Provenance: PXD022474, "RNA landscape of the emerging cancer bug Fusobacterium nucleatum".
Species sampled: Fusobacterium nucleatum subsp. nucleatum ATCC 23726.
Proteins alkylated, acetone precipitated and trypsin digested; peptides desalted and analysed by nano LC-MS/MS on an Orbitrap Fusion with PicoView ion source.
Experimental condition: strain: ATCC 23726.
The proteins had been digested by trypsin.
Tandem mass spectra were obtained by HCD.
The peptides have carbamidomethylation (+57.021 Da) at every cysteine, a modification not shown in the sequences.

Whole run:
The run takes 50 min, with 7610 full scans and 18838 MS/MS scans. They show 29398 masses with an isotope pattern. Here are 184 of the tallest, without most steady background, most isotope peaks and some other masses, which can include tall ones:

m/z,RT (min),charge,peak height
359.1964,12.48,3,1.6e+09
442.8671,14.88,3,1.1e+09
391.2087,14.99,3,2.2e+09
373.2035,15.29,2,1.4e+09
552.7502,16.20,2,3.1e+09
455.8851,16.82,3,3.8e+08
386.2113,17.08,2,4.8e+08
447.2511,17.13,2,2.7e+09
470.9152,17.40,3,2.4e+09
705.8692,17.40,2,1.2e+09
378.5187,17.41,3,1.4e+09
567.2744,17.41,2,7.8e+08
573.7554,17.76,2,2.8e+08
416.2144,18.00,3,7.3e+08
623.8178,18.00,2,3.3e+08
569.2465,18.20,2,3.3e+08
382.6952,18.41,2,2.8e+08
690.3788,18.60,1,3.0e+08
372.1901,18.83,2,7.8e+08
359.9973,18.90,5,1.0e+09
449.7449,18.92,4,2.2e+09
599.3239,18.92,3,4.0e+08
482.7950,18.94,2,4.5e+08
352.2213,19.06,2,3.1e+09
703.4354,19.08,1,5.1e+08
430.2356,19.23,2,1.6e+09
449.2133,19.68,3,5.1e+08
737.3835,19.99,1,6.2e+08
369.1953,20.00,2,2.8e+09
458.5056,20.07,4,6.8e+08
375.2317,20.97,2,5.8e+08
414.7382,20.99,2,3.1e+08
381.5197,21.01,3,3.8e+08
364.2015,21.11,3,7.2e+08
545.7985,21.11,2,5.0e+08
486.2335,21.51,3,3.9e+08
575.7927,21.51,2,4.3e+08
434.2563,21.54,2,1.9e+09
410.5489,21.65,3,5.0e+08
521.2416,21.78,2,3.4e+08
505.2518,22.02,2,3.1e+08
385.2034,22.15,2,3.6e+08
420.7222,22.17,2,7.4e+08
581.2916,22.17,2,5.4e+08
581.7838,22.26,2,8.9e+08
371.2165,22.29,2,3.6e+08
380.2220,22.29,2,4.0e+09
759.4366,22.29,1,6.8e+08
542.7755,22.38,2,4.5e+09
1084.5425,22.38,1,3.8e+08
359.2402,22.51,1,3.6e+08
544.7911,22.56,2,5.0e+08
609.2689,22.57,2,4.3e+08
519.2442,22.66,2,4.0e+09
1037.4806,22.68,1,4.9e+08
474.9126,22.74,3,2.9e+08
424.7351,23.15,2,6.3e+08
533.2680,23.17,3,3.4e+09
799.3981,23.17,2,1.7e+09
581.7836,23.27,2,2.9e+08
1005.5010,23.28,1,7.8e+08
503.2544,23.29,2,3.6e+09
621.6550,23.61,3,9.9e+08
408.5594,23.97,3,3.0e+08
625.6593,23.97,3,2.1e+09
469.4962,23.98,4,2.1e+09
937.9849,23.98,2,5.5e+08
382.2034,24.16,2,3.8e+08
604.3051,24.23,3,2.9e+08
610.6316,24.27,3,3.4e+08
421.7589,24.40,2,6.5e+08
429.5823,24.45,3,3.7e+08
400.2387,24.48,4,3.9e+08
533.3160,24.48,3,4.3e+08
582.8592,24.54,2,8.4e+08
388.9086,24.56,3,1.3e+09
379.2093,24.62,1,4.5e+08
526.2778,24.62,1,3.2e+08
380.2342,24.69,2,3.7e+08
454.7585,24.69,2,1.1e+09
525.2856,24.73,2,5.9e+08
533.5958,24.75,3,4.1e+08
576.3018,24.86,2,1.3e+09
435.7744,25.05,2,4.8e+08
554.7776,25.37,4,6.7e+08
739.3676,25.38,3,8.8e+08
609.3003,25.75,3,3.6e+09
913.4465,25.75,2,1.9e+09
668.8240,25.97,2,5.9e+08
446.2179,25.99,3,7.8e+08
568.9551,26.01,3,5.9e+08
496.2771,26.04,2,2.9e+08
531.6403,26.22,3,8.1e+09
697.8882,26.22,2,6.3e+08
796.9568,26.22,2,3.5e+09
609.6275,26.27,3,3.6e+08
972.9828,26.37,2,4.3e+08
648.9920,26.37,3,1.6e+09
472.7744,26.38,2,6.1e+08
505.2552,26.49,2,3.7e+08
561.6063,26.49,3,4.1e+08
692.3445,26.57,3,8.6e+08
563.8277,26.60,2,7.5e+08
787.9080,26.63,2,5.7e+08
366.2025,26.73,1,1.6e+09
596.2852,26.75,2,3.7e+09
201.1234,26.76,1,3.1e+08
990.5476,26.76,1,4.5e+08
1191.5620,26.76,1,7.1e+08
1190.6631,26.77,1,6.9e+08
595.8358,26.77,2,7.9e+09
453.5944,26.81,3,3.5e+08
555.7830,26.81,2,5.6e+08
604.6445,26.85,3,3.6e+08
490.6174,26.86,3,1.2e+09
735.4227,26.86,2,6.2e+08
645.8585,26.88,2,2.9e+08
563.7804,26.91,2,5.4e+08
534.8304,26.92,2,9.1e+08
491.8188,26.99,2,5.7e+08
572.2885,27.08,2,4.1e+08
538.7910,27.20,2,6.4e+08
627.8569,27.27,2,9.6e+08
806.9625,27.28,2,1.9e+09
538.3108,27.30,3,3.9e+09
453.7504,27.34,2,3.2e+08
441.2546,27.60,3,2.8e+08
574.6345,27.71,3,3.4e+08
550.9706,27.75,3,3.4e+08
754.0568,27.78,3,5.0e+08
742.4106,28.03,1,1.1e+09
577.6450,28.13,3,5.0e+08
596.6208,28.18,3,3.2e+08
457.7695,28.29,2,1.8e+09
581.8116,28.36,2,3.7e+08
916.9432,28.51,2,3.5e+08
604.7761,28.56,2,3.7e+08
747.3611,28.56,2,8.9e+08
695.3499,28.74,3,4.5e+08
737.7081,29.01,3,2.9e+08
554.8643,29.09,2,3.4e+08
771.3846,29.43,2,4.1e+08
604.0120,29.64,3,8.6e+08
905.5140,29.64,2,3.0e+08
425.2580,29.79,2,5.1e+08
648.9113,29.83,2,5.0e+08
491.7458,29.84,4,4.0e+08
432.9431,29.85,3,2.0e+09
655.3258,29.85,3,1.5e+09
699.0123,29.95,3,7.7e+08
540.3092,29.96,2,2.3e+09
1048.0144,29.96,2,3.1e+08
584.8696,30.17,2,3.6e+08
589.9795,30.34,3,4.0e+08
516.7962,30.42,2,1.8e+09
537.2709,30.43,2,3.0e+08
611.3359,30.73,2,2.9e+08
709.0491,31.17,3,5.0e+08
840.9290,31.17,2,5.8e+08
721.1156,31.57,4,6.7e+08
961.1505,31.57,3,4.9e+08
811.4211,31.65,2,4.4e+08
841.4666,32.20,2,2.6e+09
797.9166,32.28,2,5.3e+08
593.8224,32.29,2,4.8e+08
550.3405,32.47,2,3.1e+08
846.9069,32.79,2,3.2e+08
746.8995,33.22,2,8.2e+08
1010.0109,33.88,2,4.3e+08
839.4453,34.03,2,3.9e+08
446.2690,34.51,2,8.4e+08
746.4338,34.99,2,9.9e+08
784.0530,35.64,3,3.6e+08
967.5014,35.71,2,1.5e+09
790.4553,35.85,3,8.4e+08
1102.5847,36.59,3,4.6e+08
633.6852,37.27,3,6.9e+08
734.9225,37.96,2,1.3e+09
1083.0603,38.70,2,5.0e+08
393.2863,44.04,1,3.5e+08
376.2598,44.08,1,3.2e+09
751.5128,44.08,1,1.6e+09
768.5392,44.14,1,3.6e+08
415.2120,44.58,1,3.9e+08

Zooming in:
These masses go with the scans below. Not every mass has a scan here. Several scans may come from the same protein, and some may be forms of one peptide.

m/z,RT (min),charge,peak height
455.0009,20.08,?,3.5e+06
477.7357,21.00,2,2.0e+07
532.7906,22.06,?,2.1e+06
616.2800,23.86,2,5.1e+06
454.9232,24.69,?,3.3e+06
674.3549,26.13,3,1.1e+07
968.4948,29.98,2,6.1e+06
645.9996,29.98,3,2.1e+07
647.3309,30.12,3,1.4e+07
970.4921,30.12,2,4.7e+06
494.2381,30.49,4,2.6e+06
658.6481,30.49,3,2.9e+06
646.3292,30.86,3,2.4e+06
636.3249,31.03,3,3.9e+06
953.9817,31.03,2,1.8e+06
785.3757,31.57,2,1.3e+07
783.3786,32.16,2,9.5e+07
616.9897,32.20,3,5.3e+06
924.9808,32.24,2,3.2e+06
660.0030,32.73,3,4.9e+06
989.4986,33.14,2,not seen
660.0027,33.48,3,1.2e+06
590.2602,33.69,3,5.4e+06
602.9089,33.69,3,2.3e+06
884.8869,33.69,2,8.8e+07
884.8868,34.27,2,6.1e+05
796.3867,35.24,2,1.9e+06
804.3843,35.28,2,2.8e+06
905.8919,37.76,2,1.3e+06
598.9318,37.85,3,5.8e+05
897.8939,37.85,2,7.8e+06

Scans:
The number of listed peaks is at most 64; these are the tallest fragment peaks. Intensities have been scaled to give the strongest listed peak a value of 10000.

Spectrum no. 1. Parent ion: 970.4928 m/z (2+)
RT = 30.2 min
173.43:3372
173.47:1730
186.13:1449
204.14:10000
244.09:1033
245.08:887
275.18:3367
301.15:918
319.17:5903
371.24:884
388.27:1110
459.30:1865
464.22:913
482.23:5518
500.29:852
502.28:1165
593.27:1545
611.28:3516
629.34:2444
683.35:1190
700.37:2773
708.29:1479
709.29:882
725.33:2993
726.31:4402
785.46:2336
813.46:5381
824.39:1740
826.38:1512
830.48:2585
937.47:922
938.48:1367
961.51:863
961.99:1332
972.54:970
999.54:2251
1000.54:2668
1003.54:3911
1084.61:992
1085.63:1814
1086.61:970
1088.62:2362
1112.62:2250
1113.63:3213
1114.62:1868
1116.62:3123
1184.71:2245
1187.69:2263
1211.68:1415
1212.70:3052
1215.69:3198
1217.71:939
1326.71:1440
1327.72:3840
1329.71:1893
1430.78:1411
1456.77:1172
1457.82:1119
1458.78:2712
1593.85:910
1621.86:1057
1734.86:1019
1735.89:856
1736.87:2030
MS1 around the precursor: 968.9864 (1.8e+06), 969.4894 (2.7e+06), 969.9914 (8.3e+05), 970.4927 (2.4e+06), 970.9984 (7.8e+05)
Matches:
1. LTREEAIW(kyn)LVNEYDGK (0.90)
Identified fragments:
186.13  y2-H2O
204.14  y2
244.09  int(NE)
301.15  y3-H2O
319.17  y3
371.24  b3
464.22  y4-H2O
482.23  y4
500.29  b4
502.28  b8²⁺
593.27  y5-H2O
611.28  y5
629.34  b5
683.35  b6-NH3
700.37  b6
708.29  y6-NH3
725.33  y6
785.46  a7
813.46  b7
824.39  y7
937.47  y8
961.99  parent-NH3²⁺
1003.54  b8
1088.62  a9
1116.62  b9
1187.69  a10
1215.69  b10
1430.78  a12
1458.78  b12
1593.85  a13
1621.86  b13
1736.87  b14

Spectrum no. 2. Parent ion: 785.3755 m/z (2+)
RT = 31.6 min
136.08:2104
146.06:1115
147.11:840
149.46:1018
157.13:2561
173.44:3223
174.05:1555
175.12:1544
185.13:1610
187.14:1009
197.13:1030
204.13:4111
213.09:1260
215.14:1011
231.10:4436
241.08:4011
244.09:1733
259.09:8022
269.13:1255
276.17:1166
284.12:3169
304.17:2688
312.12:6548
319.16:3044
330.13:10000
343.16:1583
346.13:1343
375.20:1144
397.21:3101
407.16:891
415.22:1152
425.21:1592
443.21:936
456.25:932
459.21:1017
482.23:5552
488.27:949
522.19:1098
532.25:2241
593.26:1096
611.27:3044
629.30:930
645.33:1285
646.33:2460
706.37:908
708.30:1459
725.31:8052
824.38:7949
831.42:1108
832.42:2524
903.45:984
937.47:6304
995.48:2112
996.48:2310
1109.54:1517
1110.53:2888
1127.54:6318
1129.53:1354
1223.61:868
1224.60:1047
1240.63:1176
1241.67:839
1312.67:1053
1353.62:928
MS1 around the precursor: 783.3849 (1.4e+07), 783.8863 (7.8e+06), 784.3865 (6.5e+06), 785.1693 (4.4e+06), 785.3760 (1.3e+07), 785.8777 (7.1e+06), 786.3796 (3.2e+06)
Relative to scan 1, the neutral mass is about 370.23 Da lighter. Shared peaks include that scan's y2, y3, y4, y5, y6, y7 and y8. Moved by the same mass: that scan's b5 to 259.09 (b2 here), b6 to 330.13 (b3 here).
Matches:
1. EEAIW(kyn)LVNEYDGK (0.90)
Identified fragments:
136.08  imm Y
147.11  y1
157.13  int(AI-CO)
185.13  int(AI)
204.13  y2
231.10  a2
241.08  b2-H2O
244.09  int(NE)
259.09  b2
276.17  int(IW(kyn)-CO)
304.17  int(IW(kyn))
312.12  b3-H2O
319.16  y3
330.13  b3
343.16  int(VNE)
375.20  int(AIW(kyn))
415.22  a4
425.21  b4-H2O
443.21  b4
456.25  int(LVNE)
482.23  y4
593.26  y5-H2O
611.27  y5
725.31  y6
824.38  y7
937.47  y8
1109.54  y9-H2O
1127.54  y9
1223.61  y10-NH3
1224.60  y10-NH3 13C
1240.63  y10

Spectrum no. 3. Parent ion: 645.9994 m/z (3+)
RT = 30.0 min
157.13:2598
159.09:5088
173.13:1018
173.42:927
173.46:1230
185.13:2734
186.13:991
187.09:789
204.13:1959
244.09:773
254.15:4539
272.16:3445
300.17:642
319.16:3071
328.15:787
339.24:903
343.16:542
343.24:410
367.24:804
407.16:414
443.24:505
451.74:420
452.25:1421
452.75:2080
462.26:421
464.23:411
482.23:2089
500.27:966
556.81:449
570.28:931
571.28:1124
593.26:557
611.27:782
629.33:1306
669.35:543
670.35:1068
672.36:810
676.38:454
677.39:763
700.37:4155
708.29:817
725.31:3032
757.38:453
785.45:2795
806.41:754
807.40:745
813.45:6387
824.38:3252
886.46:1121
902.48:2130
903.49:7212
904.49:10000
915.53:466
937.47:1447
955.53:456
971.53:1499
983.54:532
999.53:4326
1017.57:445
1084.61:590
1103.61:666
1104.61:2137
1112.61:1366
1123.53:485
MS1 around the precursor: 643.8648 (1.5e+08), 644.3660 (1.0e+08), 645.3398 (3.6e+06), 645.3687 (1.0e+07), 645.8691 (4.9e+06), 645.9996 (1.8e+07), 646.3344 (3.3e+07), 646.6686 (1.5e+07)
Against scan 1, this peptide measures about 3.99 Da lighter. The peaks in common include that scan's b7, y2, y3, y4, y5, y6, y7 and y8. Moved by the same mass, divided by the ion's charge: scan 1's b8 to 999.53, b8²⁺ to 500.27, b9 to 1112.61.
Matches:
1. LTREEAIWLVNEYDGK (0.99)
Identified fragments:
159.09  imm W
204.13  y2
319.16  y3
343.16  int(VNE)
407.16  int(NEY)
482.23  y4
500.27  b8²⁺
556.81  b9²⁺
593.26  y5-H2O
611.27  y5
629.33  b5
700.37  b6
708.29  y6-NH3
725.31  y6
785.45  a7
813.45  b7
824.38  y7
937.47  y8
971.53  a8
999.53  b8
1112.61  b9
1123.53  y9

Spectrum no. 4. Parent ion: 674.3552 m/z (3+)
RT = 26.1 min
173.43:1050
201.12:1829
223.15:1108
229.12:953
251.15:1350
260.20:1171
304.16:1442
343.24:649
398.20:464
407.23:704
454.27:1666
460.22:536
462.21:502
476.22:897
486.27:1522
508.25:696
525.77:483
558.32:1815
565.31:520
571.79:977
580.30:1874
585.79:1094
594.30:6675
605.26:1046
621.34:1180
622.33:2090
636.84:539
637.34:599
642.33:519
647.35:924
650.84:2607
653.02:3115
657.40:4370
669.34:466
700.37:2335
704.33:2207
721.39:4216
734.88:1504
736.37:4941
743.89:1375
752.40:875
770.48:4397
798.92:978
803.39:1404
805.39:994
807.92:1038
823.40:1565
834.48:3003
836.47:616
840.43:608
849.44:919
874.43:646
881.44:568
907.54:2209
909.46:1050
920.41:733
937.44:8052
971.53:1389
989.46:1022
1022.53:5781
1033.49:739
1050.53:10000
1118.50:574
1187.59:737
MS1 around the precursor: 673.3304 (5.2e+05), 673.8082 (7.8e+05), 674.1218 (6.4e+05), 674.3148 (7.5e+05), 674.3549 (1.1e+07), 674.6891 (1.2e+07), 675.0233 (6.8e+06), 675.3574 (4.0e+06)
Matches:
1. RYTSLDSNLHIVSQM(ox)LK (0.99)
Identified fragments:
201.12  int(SL)
223.15  int(LH-CO)
229.12  int(LD)
251.15  int(LH)
260.20  y2
343.24  y3-CH4SO
407.23  y3
454.27  y8-CH4SO²⁺
460.22  b8-H2O²⁺
462.21  int(VSQM(ox))
486.27  y8²⁺
508.25  b4
525.77  b9²⁺
558.32  y5-CH4SO
585.79  b10-NH3²⁺
594.30  b10²⁺
621.34  b5
622.33  y5
642.33  b11-NH3²⁺
650.84  b11²⁺
653.02  parent-CH4SO³⁺
657.40  y6-CH4SO
700.37  b12²⁺
721.39  y6
734.88  b13-H2O²⁺
736.37  b6
743.89  b13²⁺
770.48  y7-CH4SO
798.92  b14-H2O²⁺
805.39  b7-H2O
807.92  b14²⁺
823.40  b7
834.48  y7
881.44  b15²⁺
907.54  y8-CH4SO
920.41  b8-NH3
937.44  b8
971.53  y8
1022.53  a9
1050.53  b9
1187.59  b10

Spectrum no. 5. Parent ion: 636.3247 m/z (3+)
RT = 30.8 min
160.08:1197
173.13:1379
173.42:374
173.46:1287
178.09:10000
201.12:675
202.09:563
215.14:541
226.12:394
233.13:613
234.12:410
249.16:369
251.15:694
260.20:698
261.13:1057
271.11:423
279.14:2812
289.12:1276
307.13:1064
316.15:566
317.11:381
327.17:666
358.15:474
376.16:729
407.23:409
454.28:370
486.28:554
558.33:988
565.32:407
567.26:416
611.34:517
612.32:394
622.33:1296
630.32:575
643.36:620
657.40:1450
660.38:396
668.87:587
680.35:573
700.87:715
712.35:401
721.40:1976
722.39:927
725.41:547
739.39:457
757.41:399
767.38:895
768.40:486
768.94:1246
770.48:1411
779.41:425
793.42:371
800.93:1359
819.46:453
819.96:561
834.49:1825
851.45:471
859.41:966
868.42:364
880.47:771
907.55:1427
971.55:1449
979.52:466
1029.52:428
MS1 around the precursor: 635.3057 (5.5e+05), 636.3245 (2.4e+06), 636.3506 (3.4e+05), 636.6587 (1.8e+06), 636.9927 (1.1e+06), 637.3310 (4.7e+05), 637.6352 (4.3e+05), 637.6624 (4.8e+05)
Compared with scan 4, this peptide measures about 114.09 Da lighter. Recurring here: that scan's y2, y3, y5, y6, y7, y8 and y8²⁺.
Matches:
1. (ac)-YTSLDSNLHIVSQM(ox)LK (0.85)
Identified fragments:
173.13  int(SL-CO)
178.09  a1
201.12  int(SL)
202.09  int(SN)
260.20  y2
279.14  a2
289.12  b2-H2O
307.13  b2
316.15  int(SLD)
317.11  int(DSN)
376.16  b3-H2O
407.23  y3
454.28  y8-CH4SO²⁺
486.28  y8²⁺
558.33  y5-CH4SO
622.33  y5
630.32  parent-H2O³⁺
643.36  y11²⁺
657.40  y6-CH4SO
668.87  y12-CH4SO²⁺
700.87  y12²⁺
721.40  y6
725.41  y13-CH4SO²⁺
757.41  y13²⁺
770.48  y7-CH4SO
800.93  y14²⁺
819.46  y15-CH4SO²⁺
819.96  y15-CH4SO²⁺ 13C
834.49  y7
851.45  y15²⁺
907.55  y8-CH4SO
971.55  y8

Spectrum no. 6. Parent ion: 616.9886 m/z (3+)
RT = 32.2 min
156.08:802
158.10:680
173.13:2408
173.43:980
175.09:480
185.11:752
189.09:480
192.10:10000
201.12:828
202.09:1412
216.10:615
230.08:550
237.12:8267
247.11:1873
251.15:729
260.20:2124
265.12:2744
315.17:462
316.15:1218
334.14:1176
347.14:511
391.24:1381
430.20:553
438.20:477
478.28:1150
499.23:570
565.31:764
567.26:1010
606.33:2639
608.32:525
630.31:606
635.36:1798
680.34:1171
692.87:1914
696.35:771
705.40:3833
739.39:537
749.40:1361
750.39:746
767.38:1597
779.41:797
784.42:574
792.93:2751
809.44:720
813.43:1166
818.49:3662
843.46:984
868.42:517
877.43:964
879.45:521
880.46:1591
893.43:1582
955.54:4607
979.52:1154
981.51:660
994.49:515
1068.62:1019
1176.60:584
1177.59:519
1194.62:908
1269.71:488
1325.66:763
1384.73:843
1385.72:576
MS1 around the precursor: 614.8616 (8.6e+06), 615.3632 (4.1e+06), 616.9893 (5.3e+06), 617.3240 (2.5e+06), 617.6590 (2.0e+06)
Matches:
1. YTSLDSNLHIVSQMLK (0.99)
Identified fragments:
173.13  int(SL-CO)
189.09  int(TS)
201.12  int(SL)
216.10  int(SQ)
237.12  a2
247.11  b2-H2O
251.15  int(LH)
260.20  y2
265.12  b2
315.17  int(SNL)
334.14  b3-H2O
347.14  int(SQM)
391.24  y3
478.28  y8²⁺
606.33  y5
635.36  y11²⁺
692.87  y12²⁺
705.40  y6
784.42  y14-NH3²⁺
792.93  y14²⁺
818.49  y7
843.46  y15²⁺
955.54  y8
1068.62  y9
1269.71  y11
1384.73  y12

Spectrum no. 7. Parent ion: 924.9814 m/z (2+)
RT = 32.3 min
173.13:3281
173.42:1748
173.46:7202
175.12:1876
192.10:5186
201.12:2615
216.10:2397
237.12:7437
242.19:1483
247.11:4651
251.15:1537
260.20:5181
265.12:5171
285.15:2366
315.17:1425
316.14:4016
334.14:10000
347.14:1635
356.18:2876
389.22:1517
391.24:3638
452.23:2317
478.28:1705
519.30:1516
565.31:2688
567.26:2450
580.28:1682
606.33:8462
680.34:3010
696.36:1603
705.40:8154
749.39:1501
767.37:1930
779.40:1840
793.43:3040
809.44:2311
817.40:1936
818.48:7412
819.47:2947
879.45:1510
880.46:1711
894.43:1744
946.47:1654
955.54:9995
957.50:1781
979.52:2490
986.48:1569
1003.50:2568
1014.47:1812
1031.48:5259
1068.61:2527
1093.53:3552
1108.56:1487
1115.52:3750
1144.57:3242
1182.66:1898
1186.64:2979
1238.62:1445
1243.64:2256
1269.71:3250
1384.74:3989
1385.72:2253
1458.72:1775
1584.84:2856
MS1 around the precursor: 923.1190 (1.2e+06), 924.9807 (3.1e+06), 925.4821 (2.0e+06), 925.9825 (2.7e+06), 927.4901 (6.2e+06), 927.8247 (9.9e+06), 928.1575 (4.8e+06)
The same neutral mass as scan 6, at another charge and at about the same time. The peaks in common include scan 6's y3, y5, y6, y7, y8, y8²⁺, y11 and y12.
Matches:
1. YTSLDSNLHIVSQMLK (0.99)
Identified fragments:
173.13  int(SL-CO)
201.12  int(SL)
216.10  int(SQ)
237.12  a2
242.19  y2-H2O
247.11  b2-H2O
251.15  int(LH)
260.20  y2
265.12  b2
315.17  int(SNL)
334.14  b3-H2O
347.14  int(SQM)
391.24  y3
452.23  int(SNLH)
478.28  y8²⁺
519.30  y4
606.33  y5
705.40  y6
818.48  y7
894.43  b8
955.54  y8
1014.47  b9-NH3
1031.48  b9
1144.57  b10
1182.66  y10
1243.64  b11
1269.71  y11
1384.74  y12
1458.72  b13
1584.84  y14

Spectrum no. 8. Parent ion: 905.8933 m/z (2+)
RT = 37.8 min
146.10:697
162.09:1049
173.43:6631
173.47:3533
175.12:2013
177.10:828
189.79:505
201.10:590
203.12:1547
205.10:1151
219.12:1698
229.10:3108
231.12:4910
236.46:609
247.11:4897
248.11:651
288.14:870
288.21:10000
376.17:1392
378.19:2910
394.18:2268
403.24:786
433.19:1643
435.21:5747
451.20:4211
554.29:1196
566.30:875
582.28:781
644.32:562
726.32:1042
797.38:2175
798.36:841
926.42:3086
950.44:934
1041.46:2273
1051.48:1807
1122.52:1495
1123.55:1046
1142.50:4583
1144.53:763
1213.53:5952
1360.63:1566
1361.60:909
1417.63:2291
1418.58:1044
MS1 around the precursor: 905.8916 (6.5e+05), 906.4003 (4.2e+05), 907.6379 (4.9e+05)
Matches:
1. (ac)-FGFGFATDEACYDIR (0.85)
Identified fragments:
162.09  a1
175.12  y1
177.10  int(GF-CO)
205.10  int(GF)
219.12  a2
229.10  b2-H2O
247.11  b2
288.21  y2
376.17  b3-H2O
394.18  b3
403.24  y3
433.19  b4-H2O
451.20  b4
566.30  y4
726.32  y5
797.38  y6
926.42  y7
1041.46  y8
1142.50  y9
1213.53  y10
1417.63  y12

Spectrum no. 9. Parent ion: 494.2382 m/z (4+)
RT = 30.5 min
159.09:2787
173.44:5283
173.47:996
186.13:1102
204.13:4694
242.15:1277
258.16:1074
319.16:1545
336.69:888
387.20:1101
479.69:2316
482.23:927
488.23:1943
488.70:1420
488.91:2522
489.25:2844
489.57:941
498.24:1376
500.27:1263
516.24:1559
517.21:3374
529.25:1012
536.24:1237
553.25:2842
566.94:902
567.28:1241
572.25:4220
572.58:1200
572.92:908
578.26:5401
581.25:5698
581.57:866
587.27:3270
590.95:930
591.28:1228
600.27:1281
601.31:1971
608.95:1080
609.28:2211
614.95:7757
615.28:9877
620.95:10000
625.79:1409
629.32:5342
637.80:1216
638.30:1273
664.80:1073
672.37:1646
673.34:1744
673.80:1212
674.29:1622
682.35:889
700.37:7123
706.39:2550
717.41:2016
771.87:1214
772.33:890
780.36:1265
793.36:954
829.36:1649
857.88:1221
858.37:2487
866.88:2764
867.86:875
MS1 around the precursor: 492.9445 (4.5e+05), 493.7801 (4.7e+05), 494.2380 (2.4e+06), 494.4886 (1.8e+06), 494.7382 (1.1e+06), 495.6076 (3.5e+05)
Compared with scan 3, the neutral mass is about 37.95 Da heavier. Recurring here: that scan's b5, b6, b8²⁺, y2, y3 and y4.
Matches:
1. LTREEAIWLVNEYDGK and a calcium ion in place of two protons (+37.947 Da), position not fixed by the fragments (0.90)
Identified fragments:
159.09  imm W
186.13  b3²⁺
204.13  y2
319.16  y3
387.20  int(TRE)
479.69  y8-NH3²⁺
482.23  y4
500.27  b8²⁺
516.24  int(TREE)
572.25  y9-H2O²⁺
581.25  y9²⁺
587.27  y14³⁺
620.95  y15³⁺
629.32  b5
637.80  y10²⁺
638.30  y10²⁺ 13C
664.80  y11-NH3²⁺
672.37  a6
682.35  b6-H2O
700.37  b6
793.36  y13-H2O²⁺

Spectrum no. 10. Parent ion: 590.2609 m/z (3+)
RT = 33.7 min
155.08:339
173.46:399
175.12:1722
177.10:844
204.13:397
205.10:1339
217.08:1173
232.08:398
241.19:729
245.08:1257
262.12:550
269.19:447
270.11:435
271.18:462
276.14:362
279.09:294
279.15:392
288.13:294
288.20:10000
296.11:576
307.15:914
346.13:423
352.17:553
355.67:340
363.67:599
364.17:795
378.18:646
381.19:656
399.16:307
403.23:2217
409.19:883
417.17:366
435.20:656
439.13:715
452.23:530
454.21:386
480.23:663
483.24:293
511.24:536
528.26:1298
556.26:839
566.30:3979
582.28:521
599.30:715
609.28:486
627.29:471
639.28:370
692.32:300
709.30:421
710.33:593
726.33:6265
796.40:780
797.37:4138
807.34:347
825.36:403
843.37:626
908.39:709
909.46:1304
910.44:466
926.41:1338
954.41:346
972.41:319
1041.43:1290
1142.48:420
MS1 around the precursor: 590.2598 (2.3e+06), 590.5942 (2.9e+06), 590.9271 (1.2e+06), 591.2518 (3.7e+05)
Against scan 8, the neutral mass is about 42.01 Da lighter. Shared peaks include that scan's y2, y3, y4, y5, y6, y7, y8 and y9. Moved by the same mass: that scan's b2 to 205.10, b3 to 352.17, b4 to 409.19.
Matches:
1. FGFGFATDEACYDIR (0.99)
Identified fragments:
175.12  y1
177.10  a2
205.10  b2
217.08  int(TD)
232.08  int(AC)
245.08  int(DE)
262.12  int(GFG)
271.18  y2-NH3
276.14  int(GFA)
288.20  y2
346.13  int(TDE)
352.17  b3
363.67  y5²⁺
381.19  a4
403.23  y3
409.19  b4
439.13  int(CYD)
528.26  a5
556.26  b5
566.30  y4
599.30  a6
609.28  b6-H2O
627.29  b6
709.30  y12²⁺
710.33  b7-H2O
726.33  y5
797.37  y6
825.36  b8-H2O
843.37  b8
908.39  y7-H2O
926.41  y7
954.41  b9-H2O
972.41  b9
1041.43  y8
1142.48  y9

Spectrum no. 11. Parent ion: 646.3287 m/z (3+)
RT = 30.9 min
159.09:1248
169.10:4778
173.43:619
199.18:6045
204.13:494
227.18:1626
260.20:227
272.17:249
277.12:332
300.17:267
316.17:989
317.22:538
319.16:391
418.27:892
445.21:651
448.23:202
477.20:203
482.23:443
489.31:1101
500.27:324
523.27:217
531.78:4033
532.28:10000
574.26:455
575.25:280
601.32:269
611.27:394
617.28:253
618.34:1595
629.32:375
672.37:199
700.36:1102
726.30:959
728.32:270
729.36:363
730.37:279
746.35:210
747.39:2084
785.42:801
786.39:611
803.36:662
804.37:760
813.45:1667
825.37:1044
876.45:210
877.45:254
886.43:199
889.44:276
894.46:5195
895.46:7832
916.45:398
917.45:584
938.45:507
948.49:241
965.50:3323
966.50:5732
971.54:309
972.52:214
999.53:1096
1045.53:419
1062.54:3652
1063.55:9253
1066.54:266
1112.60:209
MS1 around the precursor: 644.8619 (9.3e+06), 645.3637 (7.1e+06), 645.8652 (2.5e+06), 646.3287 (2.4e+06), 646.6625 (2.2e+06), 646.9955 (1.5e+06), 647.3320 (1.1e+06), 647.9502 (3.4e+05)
Relative to scan 3, this peptide measures about 0.99 Da heavier. The peaks in common include that scan's b7, b8, b8²⁺, b9, y2, y3, y4 and y5. Moved by the same mass: scan 3's y6 to 726.30, y7 to 825.37, y8 to 938.45.
Matches:
1. LTREEAIWLVN(deam)EYDGK (0.90)
Identified fragments:
159.09  imm W
204.13  y2
319.16  y3
482.23  y4
500.27  b8²⁺
611.27  y5
629.32  b5
672.37  a6
700.36  b6
726.30  y6
813.45  b7
825.37  y7
938.45  y8
971.54  a8
999.53  b8
1112.60  b9

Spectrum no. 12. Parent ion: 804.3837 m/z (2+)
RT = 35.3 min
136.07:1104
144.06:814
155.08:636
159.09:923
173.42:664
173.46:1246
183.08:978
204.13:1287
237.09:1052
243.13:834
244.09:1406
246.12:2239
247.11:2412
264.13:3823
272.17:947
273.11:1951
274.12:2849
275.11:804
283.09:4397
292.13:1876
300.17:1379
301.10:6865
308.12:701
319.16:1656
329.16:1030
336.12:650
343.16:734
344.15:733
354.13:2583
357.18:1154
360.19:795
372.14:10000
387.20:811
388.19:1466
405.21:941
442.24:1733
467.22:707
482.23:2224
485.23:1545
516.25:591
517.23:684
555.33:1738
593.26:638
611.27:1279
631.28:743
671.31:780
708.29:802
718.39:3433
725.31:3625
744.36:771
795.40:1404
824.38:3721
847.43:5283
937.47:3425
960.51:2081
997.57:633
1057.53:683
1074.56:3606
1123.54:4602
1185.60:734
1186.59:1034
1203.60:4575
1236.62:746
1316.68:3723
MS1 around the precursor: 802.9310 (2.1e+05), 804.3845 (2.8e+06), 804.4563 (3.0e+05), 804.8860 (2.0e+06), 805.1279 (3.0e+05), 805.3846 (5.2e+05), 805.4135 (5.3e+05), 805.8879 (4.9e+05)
Against scan 2, the neutral mass is about 38.02 Da heavier. Shared peaks include that scan's y2, y3, y4, y5, y6, y7 and y8.
Matches:
1. (ac)-EEAIWLVNEYDGK (0.85)
Identified fragments:
136.07  imm Y
144.06  a1
159.09  imm W
204.13  y2
244.09  int(NE)
272.17  int(IW-CO)
273.11  a2
283.09  b2-H2O
300.17  int(IW)
301.10  b2
319.16  y3
336.12  int(YDG)
343.16  int(VNE)
344.15  a3
354.13  b3-H2O
372.14  b3
467.22  b4-H2O
482.23  y4
485.23  b4
593.26  y5-H2O
611.27  y5
671.31  b5
708.29  y6-NH3
725.31  y6
824.38  y7
937.47  y8
1123.54  y9
1236.62  y10

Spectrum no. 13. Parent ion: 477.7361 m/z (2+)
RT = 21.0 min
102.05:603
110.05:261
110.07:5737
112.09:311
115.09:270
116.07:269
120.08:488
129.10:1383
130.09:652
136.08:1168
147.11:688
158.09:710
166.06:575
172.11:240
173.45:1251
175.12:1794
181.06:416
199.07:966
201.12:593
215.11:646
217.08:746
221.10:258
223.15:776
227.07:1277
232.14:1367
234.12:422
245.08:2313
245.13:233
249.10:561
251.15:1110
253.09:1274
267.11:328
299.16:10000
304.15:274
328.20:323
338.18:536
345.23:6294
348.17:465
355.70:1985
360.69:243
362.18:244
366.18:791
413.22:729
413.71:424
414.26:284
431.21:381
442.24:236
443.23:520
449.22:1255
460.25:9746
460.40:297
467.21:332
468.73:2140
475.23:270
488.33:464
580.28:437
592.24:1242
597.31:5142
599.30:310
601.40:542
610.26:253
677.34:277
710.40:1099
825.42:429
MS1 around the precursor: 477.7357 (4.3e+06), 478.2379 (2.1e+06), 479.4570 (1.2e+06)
Matches:
1. EDLHDLGR (0.99)
Identified fragments:
102.05  a1
110.07  imm H
112.09  imm R-NH3
158.09  y1-NH3
175.12  y1
215.11  y2-NH3
217.08  a2
223.15  int(LH-CO)
227.07  b2-H2O
232.14  y2
245.08  b2
251.15  int(LH)
253.09  int(HD)
299.16  y5²⁺
328.20  y3-NH3
345.23  y3
355.70  y6²⁺
366.18  int(DLH)
413.22  y7²⁺
442.24  y4-H2O
443.23  y4-NH3
460.25  y4
468.73  parent-H2O²⁺
580.28  y5-NH3
592.24  b5-H2O
597.31  y5
610.26  b5
710.40  y6
825.42  y7

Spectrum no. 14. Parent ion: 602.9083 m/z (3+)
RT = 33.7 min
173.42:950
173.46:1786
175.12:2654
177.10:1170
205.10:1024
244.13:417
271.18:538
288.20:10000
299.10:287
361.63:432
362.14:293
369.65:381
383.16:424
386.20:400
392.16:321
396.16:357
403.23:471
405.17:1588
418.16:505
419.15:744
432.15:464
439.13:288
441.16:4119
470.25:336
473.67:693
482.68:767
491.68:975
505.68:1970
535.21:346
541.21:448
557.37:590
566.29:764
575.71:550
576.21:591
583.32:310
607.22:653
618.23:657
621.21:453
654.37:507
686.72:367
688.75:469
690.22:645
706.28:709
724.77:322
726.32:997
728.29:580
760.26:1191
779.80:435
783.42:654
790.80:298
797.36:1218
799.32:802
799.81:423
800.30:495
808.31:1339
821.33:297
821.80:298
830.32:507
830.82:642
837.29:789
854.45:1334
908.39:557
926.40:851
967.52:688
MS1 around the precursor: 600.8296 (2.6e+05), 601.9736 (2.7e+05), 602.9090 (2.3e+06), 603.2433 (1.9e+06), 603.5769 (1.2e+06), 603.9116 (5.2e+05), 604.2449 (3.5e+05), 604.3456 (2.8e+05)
Relative to scan 10, this peptide measures about 37.94 Da heavier. Recurring here: scan 10's b2, y1, y2, y3, y4, y5, y6 and y7.
Matches:
1. FGFGFATDEACYDIR + a calcium ion in place of two protons (+37.947 Da) (site open) (0.90)
Identified fragments:
175.12  y1
177.10  a2
205.10  b2
271.18  y2-NH3
288.20  y2
386.20  y3-NH3
403.23  y3
566.29  y4
726.32  y5
797.36  y6
830.32  y14²⁺
830.82  y14²⁺ 13C
908.39  y7-H2O
926.40  y7

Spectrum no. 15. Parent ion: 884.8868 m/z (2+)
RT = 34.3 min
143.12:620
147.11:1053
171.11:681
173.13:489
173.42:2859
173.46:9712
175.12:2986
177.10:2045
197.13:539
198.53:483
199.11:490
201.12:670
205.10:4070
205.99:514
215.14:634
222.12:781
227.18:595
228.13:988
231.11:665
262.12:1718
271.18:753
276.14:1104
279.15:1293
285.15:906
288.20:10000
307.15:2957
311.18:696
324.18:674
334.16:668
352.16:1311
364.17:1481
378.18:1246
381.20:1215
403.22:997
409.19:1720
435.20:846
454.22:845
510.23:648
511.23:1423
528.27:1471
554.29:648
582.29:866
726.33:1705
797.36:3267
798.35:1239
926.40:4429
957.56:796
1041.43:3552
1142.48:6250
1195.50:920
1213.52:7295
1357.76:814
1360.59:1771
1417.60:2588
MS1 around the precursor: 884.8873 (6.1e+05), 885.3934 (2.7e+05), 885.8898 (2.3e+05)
Same neutral mass as scan 10, at another charge. The peaks in common include that scan's y1, y2, y3, y5, y6, y7, y8 and y9.
Matches:
1. FGFGFATDEACYDIR (0.99)
Identified fragments:
175.12  y1
177.10  a2
205.10  b2
262.12  int(GFG)
271.18  y2-NH3
276.14  int(GFA)
288.20  y2
334.16  b3-H2O
352.16  b3
381.20  a4
403.22  y3
409.19  b4
726.33  y5
797.36  y6
926.40  y7
1041.43  y8
1142.48  y9
1195.50  y10-H2O
1213.52  y10
1360.59  y11
1417.60  y12

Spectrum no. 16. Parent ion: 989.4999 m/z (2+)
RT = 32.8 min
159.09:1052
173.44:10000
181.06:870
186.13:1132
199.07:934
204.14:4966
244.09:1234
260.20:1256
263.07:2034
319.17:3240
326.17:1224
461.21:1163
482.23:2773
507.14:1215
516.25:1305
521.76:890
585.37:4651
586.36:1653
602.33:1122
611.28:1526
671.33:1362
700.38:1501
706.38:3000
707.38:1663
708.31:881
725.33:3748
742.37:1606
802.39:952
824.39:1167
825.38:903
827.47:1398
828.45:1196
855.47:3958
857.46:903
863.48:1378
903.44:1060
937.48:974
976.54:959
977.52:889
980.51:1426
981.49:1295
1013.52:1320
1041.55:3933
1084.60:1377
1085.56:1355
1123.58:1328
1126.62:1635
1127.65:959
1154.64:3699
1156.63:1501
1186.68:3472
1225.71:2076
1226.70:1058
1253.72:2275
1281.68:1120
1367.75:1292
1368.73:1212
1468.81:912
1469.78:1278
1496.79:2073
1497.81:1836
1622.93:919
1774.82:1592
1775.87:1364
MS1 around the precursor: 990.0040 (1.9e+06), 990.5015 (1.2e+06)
Against scan 3, this peptide measures about 42.01 Da heavier. Recurring here: scan 3's y2, y3, y4, y5, y6, y7 and y8. Shifted by that mass: scan 3's b5 to 671.33, b6 to 742.37, b7 to 855.47, b8 to 1041.55, b9 to 1154.64.
Matches:
1. (ac)-LTREEAIWLVNEYDGK (0.80)
Identified fragments:
159.09  imm W
186.13  y2-H2O
204.14  y2
319.17  y3
482.23  y4
516.25  int(TREE)
611.28  y5
671.33  b5
725.33  y6
742.37  b6
824.39  y7
827.47  a7
855.47  b7
903.44  y15-NH3²⁺
937.48  y8
980.51  parent-H2O²⁺
1041.55  b8
1123.58  y9
1154.64  b9
1225.71  a10
1253.72  b10
1367.75  b11
1496.79  b12

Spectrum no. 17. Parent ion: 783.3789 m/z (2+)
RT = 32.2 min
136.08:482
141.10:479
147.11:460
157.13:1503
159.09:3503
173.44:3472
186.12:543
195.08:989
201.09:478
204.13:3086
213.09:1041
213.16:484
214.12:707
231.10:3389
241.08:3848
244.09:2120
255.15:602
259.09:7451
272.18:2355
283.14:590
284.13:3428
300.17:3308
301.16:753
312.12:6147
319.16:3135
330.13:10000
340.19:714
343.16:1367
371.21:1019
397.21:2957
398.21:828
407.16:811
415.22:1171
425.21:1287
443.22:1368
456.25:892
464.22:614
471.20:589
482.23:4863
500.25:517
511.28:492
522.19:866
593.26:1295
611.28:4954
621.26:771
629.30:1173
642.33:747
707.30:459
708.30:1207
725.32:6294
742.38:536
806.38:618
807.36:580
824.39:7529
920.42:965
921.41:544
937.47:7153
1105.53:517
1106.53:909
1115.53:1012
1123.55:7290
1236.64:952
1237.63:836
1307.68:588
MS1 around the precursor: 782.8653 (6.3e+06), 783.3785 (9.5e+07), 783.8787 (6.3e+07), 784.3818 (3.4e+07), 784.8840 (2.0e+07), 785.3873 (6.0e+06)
Against scan 2, this peptide measures about 3.99 Da lighter. The peaks in common include scan 2's y1, y2, y3, y4, y5, y6, y7 and y8. Shifted by that mass: that scan's y9 to 1123.55, y10 to 1236.64.
Matches:
1. EEAIWLVNEYDGK (0.99)
Identified fragments:
136.08  imm Y
147.11  y1
159.09  imm W
186.12  y2-H2O
204.13  y2
213.16  int(LV)
214.12  int(VN)
231.10  a2
241.08  b2-H2O
244.09  int(NE)
259.09  b2
272.18  int(IW-CO)
300.17  int(IW)
312.12  b3-H2O
319.16  y3
330.13  b3
343.16  int(VNE)
371.21  int(AIW)
407.16  int(NEY)
415.22  a4
425.21  b4-H2O
443.22  b4
464.22  y4-H2O
482.23  y4
522.19  int(NEYD)
593.26  y5-H2O
611.28  y5
629.30  b5
707.30  y6-H2O
708.30  y6-NH3
725.32  y6
742.38  b6
806.38  y7-H2O
807.36  y7-NH3
824.39  y7
937.47  y8
1105.53  y9-H2O
1106.53  y9-NH3
1123.55  y9
1236.64  y10
1307.68  y11

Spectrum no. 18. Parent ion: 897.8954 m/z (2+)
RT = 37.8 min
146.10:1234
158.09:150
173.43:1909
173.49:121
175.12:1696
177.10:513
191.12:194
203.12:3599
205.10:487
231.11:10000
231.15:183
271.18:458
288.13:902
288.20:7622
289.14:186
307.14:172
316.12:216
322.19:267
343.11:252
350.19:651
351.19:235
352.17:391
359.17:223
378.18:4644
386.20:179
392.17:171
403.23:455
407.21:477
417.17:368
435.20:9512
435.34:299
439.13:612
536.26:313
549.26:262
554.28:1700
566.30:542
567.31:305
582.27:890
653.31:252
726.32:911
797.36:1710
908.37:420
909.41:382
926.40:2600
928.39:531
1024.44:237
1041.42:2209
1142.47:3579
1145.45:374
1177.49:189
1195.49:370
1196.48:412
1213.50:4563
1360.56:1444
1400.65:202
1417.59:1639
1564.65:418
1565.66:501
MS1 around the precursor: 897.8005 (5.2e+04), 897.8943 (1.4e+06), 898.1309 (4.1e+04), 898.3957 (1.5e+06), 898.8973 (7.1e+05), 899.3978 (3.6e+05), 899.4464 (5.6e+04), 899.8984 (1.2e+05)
Compared with scan 10, this peptide measures about 26.02 Da heavier. Recurring here: that scan's y2, y3, y4, y5, y6, y7, y8 and y9. Shifted by that mass: that scan's b2 to 231.11, b3 to 378.18, b4 to 435.20, b5 to 582.27, b6 to 653.31.
Matches:
1. (+26)-FGFGFATDEACYDIR (0.90)
Identified fragments:
146.10  a1
158.09  y1-NH3
175.12  y1
177.10  int(GF-CO)
203.12  a2
205.10  int(GF)
231.11  b2
271.18  y2-NH3
288.20  y2
350.19  a3
378.18  b3
386.20  y3-NH3
403.23  y3
407.21  a4
435.20  b4
439.13  int(CYD)
549.26  y4-NH3
554.28  a5
566.30  y4
582.27  b5
653.31  b6
726.32  y5
797.36  y6
926.40  y7
1041.42  y8
1142.47  y9
1195.49  y10-H2O
1196.48  y10-NH3
1213.50  y10
1360.56  y11
1417.59  y12
1564.65  y13
1565.66  y13 13C

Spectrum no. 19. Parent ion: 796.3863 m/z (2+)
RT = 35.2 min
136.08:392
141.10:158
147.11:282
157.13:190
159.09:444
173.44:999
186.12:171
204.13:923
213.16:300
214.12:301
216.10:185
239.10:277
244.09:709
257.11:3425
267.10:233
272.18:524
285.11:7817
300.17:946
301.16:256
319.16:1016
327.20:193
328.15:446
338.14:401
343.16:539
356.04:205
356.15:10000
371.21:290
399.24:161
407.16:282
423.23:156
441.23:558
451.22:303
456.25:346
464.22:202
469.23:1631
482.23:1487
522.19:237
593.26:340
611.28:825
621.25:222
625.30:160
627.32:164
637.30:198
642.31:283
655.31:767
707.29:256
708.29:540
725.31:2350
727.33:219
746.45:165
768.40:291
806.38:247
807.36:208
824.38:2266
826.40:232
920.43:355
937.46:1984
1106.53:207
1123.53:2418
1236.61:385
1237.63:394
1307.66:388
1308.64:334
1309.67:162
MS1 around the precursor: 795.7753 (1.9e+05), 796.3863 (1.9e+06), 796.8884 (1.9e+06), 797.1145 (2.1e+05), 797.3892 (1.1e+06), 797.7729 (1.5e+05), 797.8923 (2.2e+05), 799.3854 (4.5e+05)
Relative to scan 17, the neutral mass is about 26.01 Da heavier. Recurring here: that scan's y3, y4, y5, y6, y7, y8, y9 and y11. Shifted by that mass: that scan's b2 to 285.11, b3 to 356.15, b4 to 469.23, b5 to 655.31, b6 to 768.40.
Matches:
1. (+26)-EEAIWLVNEYDGK (0.90)
Identified fragments:
136.08  imm Y
147.11  y1
159.09  imm W
186.12  y2-H2O
204.13  y2
213.16  int(LV)
214.12  int(VN)
216.10  int(NE-CO)
244.09  int(NE)
257.11  a2
267.10  b2-H2O
272.18  int(IW-CO)
285.11  b2
300.17  int(IW)
319.16  y3
327.20  int(LVN)
328.15  a3
338.14  b3-H2O
343.16  int(VNE)
356.15  b3
371.21  int(AIW)
399.24  int(WLV)
407.16  int(NEY)
441.23  a4
451.22  b4-H2O
456.25  int(LVNE)
464.22  y4-H2O
469.23  b4
482.23  y4
522.19  int(NEYD)
593.26  y5-H2O
611.28  y5
627.32  a5
637.30  b5-H2O
655.31  b5
707.29  y6-H2O
708.29  y6-NH3
725.31  y6
768.40  b6
806.38  y7-H2O
807.36  y7-NH3
824.38  y7
920.43  y8-NH3
937.46  y8
1106.53  y9-NH3
1123.53  y9
1236.61  y10
1237.63  y10 13C
1307.66  y11

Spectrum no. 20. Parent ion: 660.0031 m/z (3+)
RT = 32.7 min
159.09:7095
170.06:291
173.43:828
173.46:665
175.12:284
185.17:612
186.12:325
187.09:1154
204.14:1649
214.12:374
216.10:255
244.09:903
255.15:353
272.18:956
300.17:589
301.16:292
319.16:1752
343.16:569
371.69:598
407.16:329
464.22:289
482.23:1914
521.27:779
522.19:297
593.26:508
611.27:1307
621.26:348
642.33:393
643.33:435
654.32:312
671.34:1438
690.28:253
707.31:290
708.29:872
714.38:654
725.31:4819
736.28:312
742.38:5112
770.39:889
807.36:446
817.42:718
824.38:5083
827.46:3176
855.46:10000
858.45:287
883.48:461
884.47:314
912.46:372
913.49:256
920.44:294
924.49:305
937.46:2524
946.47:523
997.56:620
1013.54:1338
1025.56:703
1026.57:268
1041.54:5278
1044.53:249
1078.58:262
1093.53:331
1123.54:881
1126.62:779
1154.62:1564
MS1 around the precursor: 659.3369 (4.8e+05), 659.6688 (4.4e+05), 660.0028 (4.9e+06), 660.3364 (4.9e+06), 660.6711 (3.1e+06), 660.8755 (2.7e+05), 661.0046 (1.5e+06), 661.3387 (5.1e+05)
Against scan 3, the neutral mass is about 42.01 Da heavier. Recurring here: that scan's y2, y3, y4, y5, y6, y7, y8 and y9. Shifted by that mass, divided by the ion's charge: scan 3's b5 to 671.34, b6 to 742.38, b7 to 855.46, b8 to 1041.54, b8²⁺ to 521.27.
Matches:
1. (ac)-LTREEAIWLVNEYDGK (0.80)
Identified fragments:
159.09  imm W
186.12  y2-H2O
204.14  y2
214.12  int(VN)
216.10  int(NE-CO)
244.09  int(NE)
272.18  int(IW-CO)
300.17  int(IW)
319.16  y3
343.16  int(VNE)
371.69  b6²⁺
407.16  int(NEY)
464.22  y4-H2O
482.23  y4
521.27  b8²⁺
593.26  y5-H2O
611.27  y5
671.34  b5
707.31  y6-H2O
708.29  y6-NH3
714.38  a6
725.31  y6
742.38  b6
807.36  y7-NH3
824.38  y7
827.46  a7
855.46  b7
920.44  y8-NH3
937.46  y8
1013.54  a8
1041.54  b8
1123.54  y9
1154.62  b9

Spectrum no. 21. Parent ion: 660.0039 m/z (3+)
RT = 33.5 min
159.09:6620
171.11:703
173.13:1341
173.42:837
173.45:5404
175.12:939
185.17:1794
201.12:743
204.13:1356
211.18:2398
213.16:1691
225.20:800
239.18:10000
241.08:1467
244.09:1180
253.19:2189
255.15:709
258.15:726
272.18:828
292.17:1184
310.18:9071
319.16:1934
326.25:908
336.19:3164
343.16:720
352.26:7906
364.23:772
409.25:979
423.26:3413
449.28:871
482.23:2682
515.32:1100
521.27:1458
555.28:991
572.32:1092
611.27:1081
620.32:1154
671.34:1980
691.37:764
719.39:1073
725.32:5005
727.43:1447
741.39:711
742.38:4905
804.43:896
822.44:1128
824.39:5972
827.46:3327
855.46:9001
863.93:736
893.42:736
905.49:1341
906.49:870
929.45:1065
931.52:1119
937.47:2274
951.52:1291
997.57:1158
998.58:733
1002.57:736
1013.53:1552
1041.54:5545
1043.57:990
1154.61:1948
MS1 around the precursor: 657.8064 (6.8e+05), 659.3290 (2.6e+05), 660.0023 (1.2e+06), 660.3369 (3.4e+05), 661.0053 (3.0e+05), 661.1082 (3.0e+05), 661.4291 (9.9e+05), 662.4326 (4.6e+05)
Compared with scan 3, this peptide measures about 42.01 Da heavier. Shared peaks include scan 3's y2, y3, y4, y5, y6, y7 and y8. Shifted by that mass, divided by the ion's charge: scan 3's b5 to 671.34, b6 to 742.38, b7 to 855.46, b8 to 1041.54, b8²⁺ to 521.27.
Matches:
1. (ac)-LTREEAIWLVNEYDGK (0.50)
Identified fragments:
159.09  imm W
204.13  y2
319.16  y3
482.23  y4
521.27  b8²⁺
611.27  y5
671.34  b5
725.32  y6
742.38  b6
824.39  y7
827.46  a7
855.46  b7
937.47  y8
1041.54  b8
1154.61  b9

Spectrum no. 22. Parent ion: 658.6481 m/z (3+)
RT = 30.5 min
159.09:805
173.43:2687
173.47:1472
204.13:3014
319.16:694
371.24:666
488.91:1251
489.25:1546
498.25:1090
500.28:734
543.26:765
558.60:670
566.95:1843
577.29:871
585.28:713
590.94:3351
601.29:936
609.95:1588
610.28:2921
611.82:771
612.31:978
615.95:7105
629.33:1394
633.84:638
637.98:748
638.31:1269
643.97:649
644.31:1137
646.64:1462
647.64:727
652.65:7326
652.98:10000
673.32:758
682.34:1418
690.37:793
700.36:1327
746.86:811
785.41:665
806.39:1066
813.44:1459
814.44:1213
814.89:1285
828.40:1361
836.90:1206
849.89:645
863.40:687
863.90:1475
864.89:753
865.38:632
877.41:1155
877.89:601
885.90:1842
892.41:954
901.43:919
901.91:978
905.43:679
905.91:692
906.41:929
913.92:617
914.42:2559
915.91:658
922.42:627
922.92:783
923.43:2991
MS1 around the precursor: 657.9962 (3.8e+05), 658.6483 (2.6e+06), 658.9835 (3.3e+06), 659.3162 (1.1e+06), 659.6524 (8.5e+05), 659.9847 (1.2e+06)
The same neutral mass as scan 9, in a different charge state and at about the same time. The peaks in common include that scan's b5, b6, y2 and y3.
Matches:
1. LTREEAIWLVNEYDGK plus a calcium ion in place of two protons (+37.947 Da), site not determined (0.90)
Identified fragments:
159.09  imm W
204.13  y2
319.16  y3
371.24  b3
500.28  b4
629.33  b5
652.65  parent-H2O³⁺
652.98  parent-NH3³⁺
682.34  b6-H2O
700.36  b6
746.86  b12²⁺
813.44  b7
828.40  b13²⁺
885.90  b14²⁺
905.43  b15-H2O²⁺
905.91  b15-NH3²⁺
906.41  b15-NH3²⁺ 13C
914.42  b15²⁺
922.42  y15-NH3²⁺
922.92  y15-NH3²⁺ 13C

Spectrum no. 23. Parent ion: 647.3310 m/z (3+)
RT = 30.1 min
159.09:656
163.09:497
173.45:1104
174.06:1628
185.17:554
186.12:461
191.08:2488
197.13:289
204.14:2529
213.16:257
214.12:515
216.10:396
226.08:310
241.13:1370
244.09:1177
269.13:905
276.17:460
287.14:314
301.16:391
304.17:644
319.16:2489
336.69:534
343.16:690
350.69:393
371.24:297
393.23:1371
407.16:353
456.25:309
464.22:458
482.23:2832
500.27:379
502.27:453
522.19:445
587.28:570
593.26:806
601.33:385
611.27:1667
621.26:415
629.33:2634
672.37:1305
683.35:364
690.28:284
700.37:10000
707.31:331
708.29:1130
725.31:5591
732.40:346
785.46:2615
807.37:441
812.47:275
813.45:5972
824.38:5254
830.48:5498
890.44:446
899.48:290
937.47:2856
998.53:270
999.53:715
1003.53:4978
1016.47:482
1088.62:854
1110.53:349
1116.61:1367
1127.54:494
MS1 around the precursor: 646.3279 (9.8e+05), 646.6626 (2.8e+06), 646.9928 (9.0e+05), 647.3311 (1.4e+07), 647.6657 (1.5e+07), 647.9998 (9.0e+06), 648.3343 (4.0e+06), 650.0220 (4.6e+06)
The same neutral mass as scan 1, at another charge and at about the same time. The peaks in common include scan 1's b9, y2, y3, y4, y5, y6, y7 and y8.
Matches:
1. LTREEAIW(kyn)LVNEYDGK (0.90)
Identified fragments:
159.09  imm W
185.17  int(LV-CO)
186.12  b3²⁺
197.13  b2-H2O
204.14  y2
213.16  int(LV)
214.12  int(VN)
216.10  int(NE-CO)
226.08  int(NE-H2O)
244.09  int(NE)
276.17  int(IW(kyn)-CO)
301.16  y3-H2O
304.17  int(IW(kyn))
319.16  y3
343.16  int(VNE)
350.69  b6²⁺
371.24  b3
407.16  int(NEY)
456.25  int(LVNE)
464.22  y4-H2O
482.23  y4
502.27  b8²⁺
522.19  int(NEYD)
593.26  y5-H2O
601.33  a5
611.27  y5
629.33  b5
672.37  a6
683.35  b6-NH3
700.37  b6
707.31  y6-H2O
708.29  y6-NH3
725.31  y6
785.46  a7
813.45  b7
824.38  y7
937.47  y8
1003.53  b8
1088.62  a9
1116.61  b9
1127.54  y9

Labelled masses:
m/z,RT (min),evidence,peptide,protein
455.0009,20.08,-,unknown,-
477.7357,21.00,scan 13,EDLHDLGR,N-acetyl sugar amidotransferase (D5RFF6)
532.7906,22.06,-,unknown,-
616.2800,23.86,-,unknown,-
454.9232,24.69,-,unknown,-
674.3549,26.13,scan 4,RYTSLDSNLHIVSQM(ox)LK,N-acetyl sugar amidotransferase (D5RFF6)
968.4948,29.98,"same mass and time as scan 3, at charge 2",LTREEAIWLVNEYDGK,N-acetyl sugar amidotransferase (D5RFF6)
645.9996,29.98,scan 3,LTREEAIWLVNEYDGK,N-acetyl sugar amidotransferase (D5RFF6)
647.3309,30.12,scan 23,LTREEAIW(kyn)LVNEYDGK,N-acetyl sugar amidotransferase (D5RFF6)
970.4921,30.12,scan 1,LTREEAIW(kyn)LVNEYDGK,N-acetyl sugar amidotransferase (D5RFF6)
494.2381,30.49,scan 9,LTREEAIWLVNEYDGK with a calcium ion in place of two protons (+37.947 Da); the site is not settled,N-acetyl sugar amidotransferase (D5RFF6)
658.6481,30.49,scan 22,LTREEAIWLVNEYDGK with a calcium ion in place of two protons (+37.947 Da) (unlocalised),N-acetyl sugar amidotransferase (D5RFF6)
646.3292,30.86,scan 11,LTREEAIWLVN(deam)EYDGK,N-acetyl sugar amidotransferase (D5RFF6)
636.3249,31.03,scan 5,(ac)-YTSLDSNLHIVSQM(ox)LK,N-acetyl sugar amidotransferase (D5RFF6)
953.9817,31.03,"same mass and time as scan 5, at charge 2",(ac)-YTSLDSNLHIVSQM(ox)LK,N-acetyl sugar amidotransferase (D5RFF6)
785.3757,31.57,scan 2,EEAIW(kyn)LVNEYDGK,N-acetyl sugar amidotransferase (D5RFF6)
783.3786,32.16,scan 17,EEAIWLVNEYDGK,N-acetyl sugar amidotransferase (D5RFF6)
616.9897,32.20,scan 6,YTSLDSNLHIVSQMLK,N-acetyl sugar amidotransferase (D5RFF6)
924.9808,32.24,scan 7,YTSLDSNLHIVSQMLK,N-acetyl sugar amidotransferase (D5RFF6)
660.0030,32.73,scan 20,(ac)-LTREEAIWLVNEYDGK (uncertain),"N-acetyl sugar amidotransferase (D5RFF6), if the peptide is right"
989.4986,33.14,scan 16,(ac)-LTREEAIWLVNEYDGK (uncertain),"N-acetyl sugar amidotransferase (D5RFF6), if the peptide is right"
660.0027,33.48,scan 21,(ac)-LTREEAIWLVNEYDGK (uncertain),"N-acetyl sugar amidotransferase (D5RFF6), if the peptide is right"
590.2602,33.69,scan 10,FGFGFATDEACYDIR,N-acetyl sugar amidotransferase (D5RFF6)
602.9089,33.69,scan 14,"FGFGFATDEACYDIR, carrying a calcium ion in place of two protons (+37.947 Da) at an undetermined site",N-acetyl sugar amidotransferase (D5RFF6)
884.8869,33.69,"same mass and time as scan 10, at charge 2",FGFGFATDEACYDIR,N-acetyl sugar amidotransferase (D5RFF6)
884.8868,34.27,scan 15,FGFGFATDEACYDIR,N-acetyl sugar amidotransferase (D5RFF6)
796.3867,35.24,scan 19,(+26)-EEAIWLVNEYDGK,N-acetyl sugar amidotransferase (D5RFF6)
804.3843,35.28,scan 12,(ac)-EEAIWLVNEYDGK,N-acetyl sugar amidotransferase (D5RFF6)
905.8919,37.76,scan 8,(ac)-FGFGFATDEACYDIR,N-acetyl sugar amidotransferase (D5RFF6)
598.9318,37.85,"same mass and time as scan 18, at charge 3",(+26)-FGFGFATDEACYDIR,N-acetyl sugar amidotransferase (D5RFF6)
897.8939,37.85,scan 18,(+26)-FGFGFATDEACYDIR,N-acetyl sugar amidotransferase (D5RFF6)

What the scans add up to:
- Scans 1, 2, 3, 4, 5, 6, 7, 8, 9, 10, 11, 12, 13, 14, 15, 17, 18, 19, 22 and 23: 6 peptides of N-acetyl sugar amidotransferase (HMPREF0397_1941, D5RFF6). These scans cover residues 261-268, 271-287, 291-305 and 309-324 of its 374 residues. Scans 16, 20 and 21 may belong here too.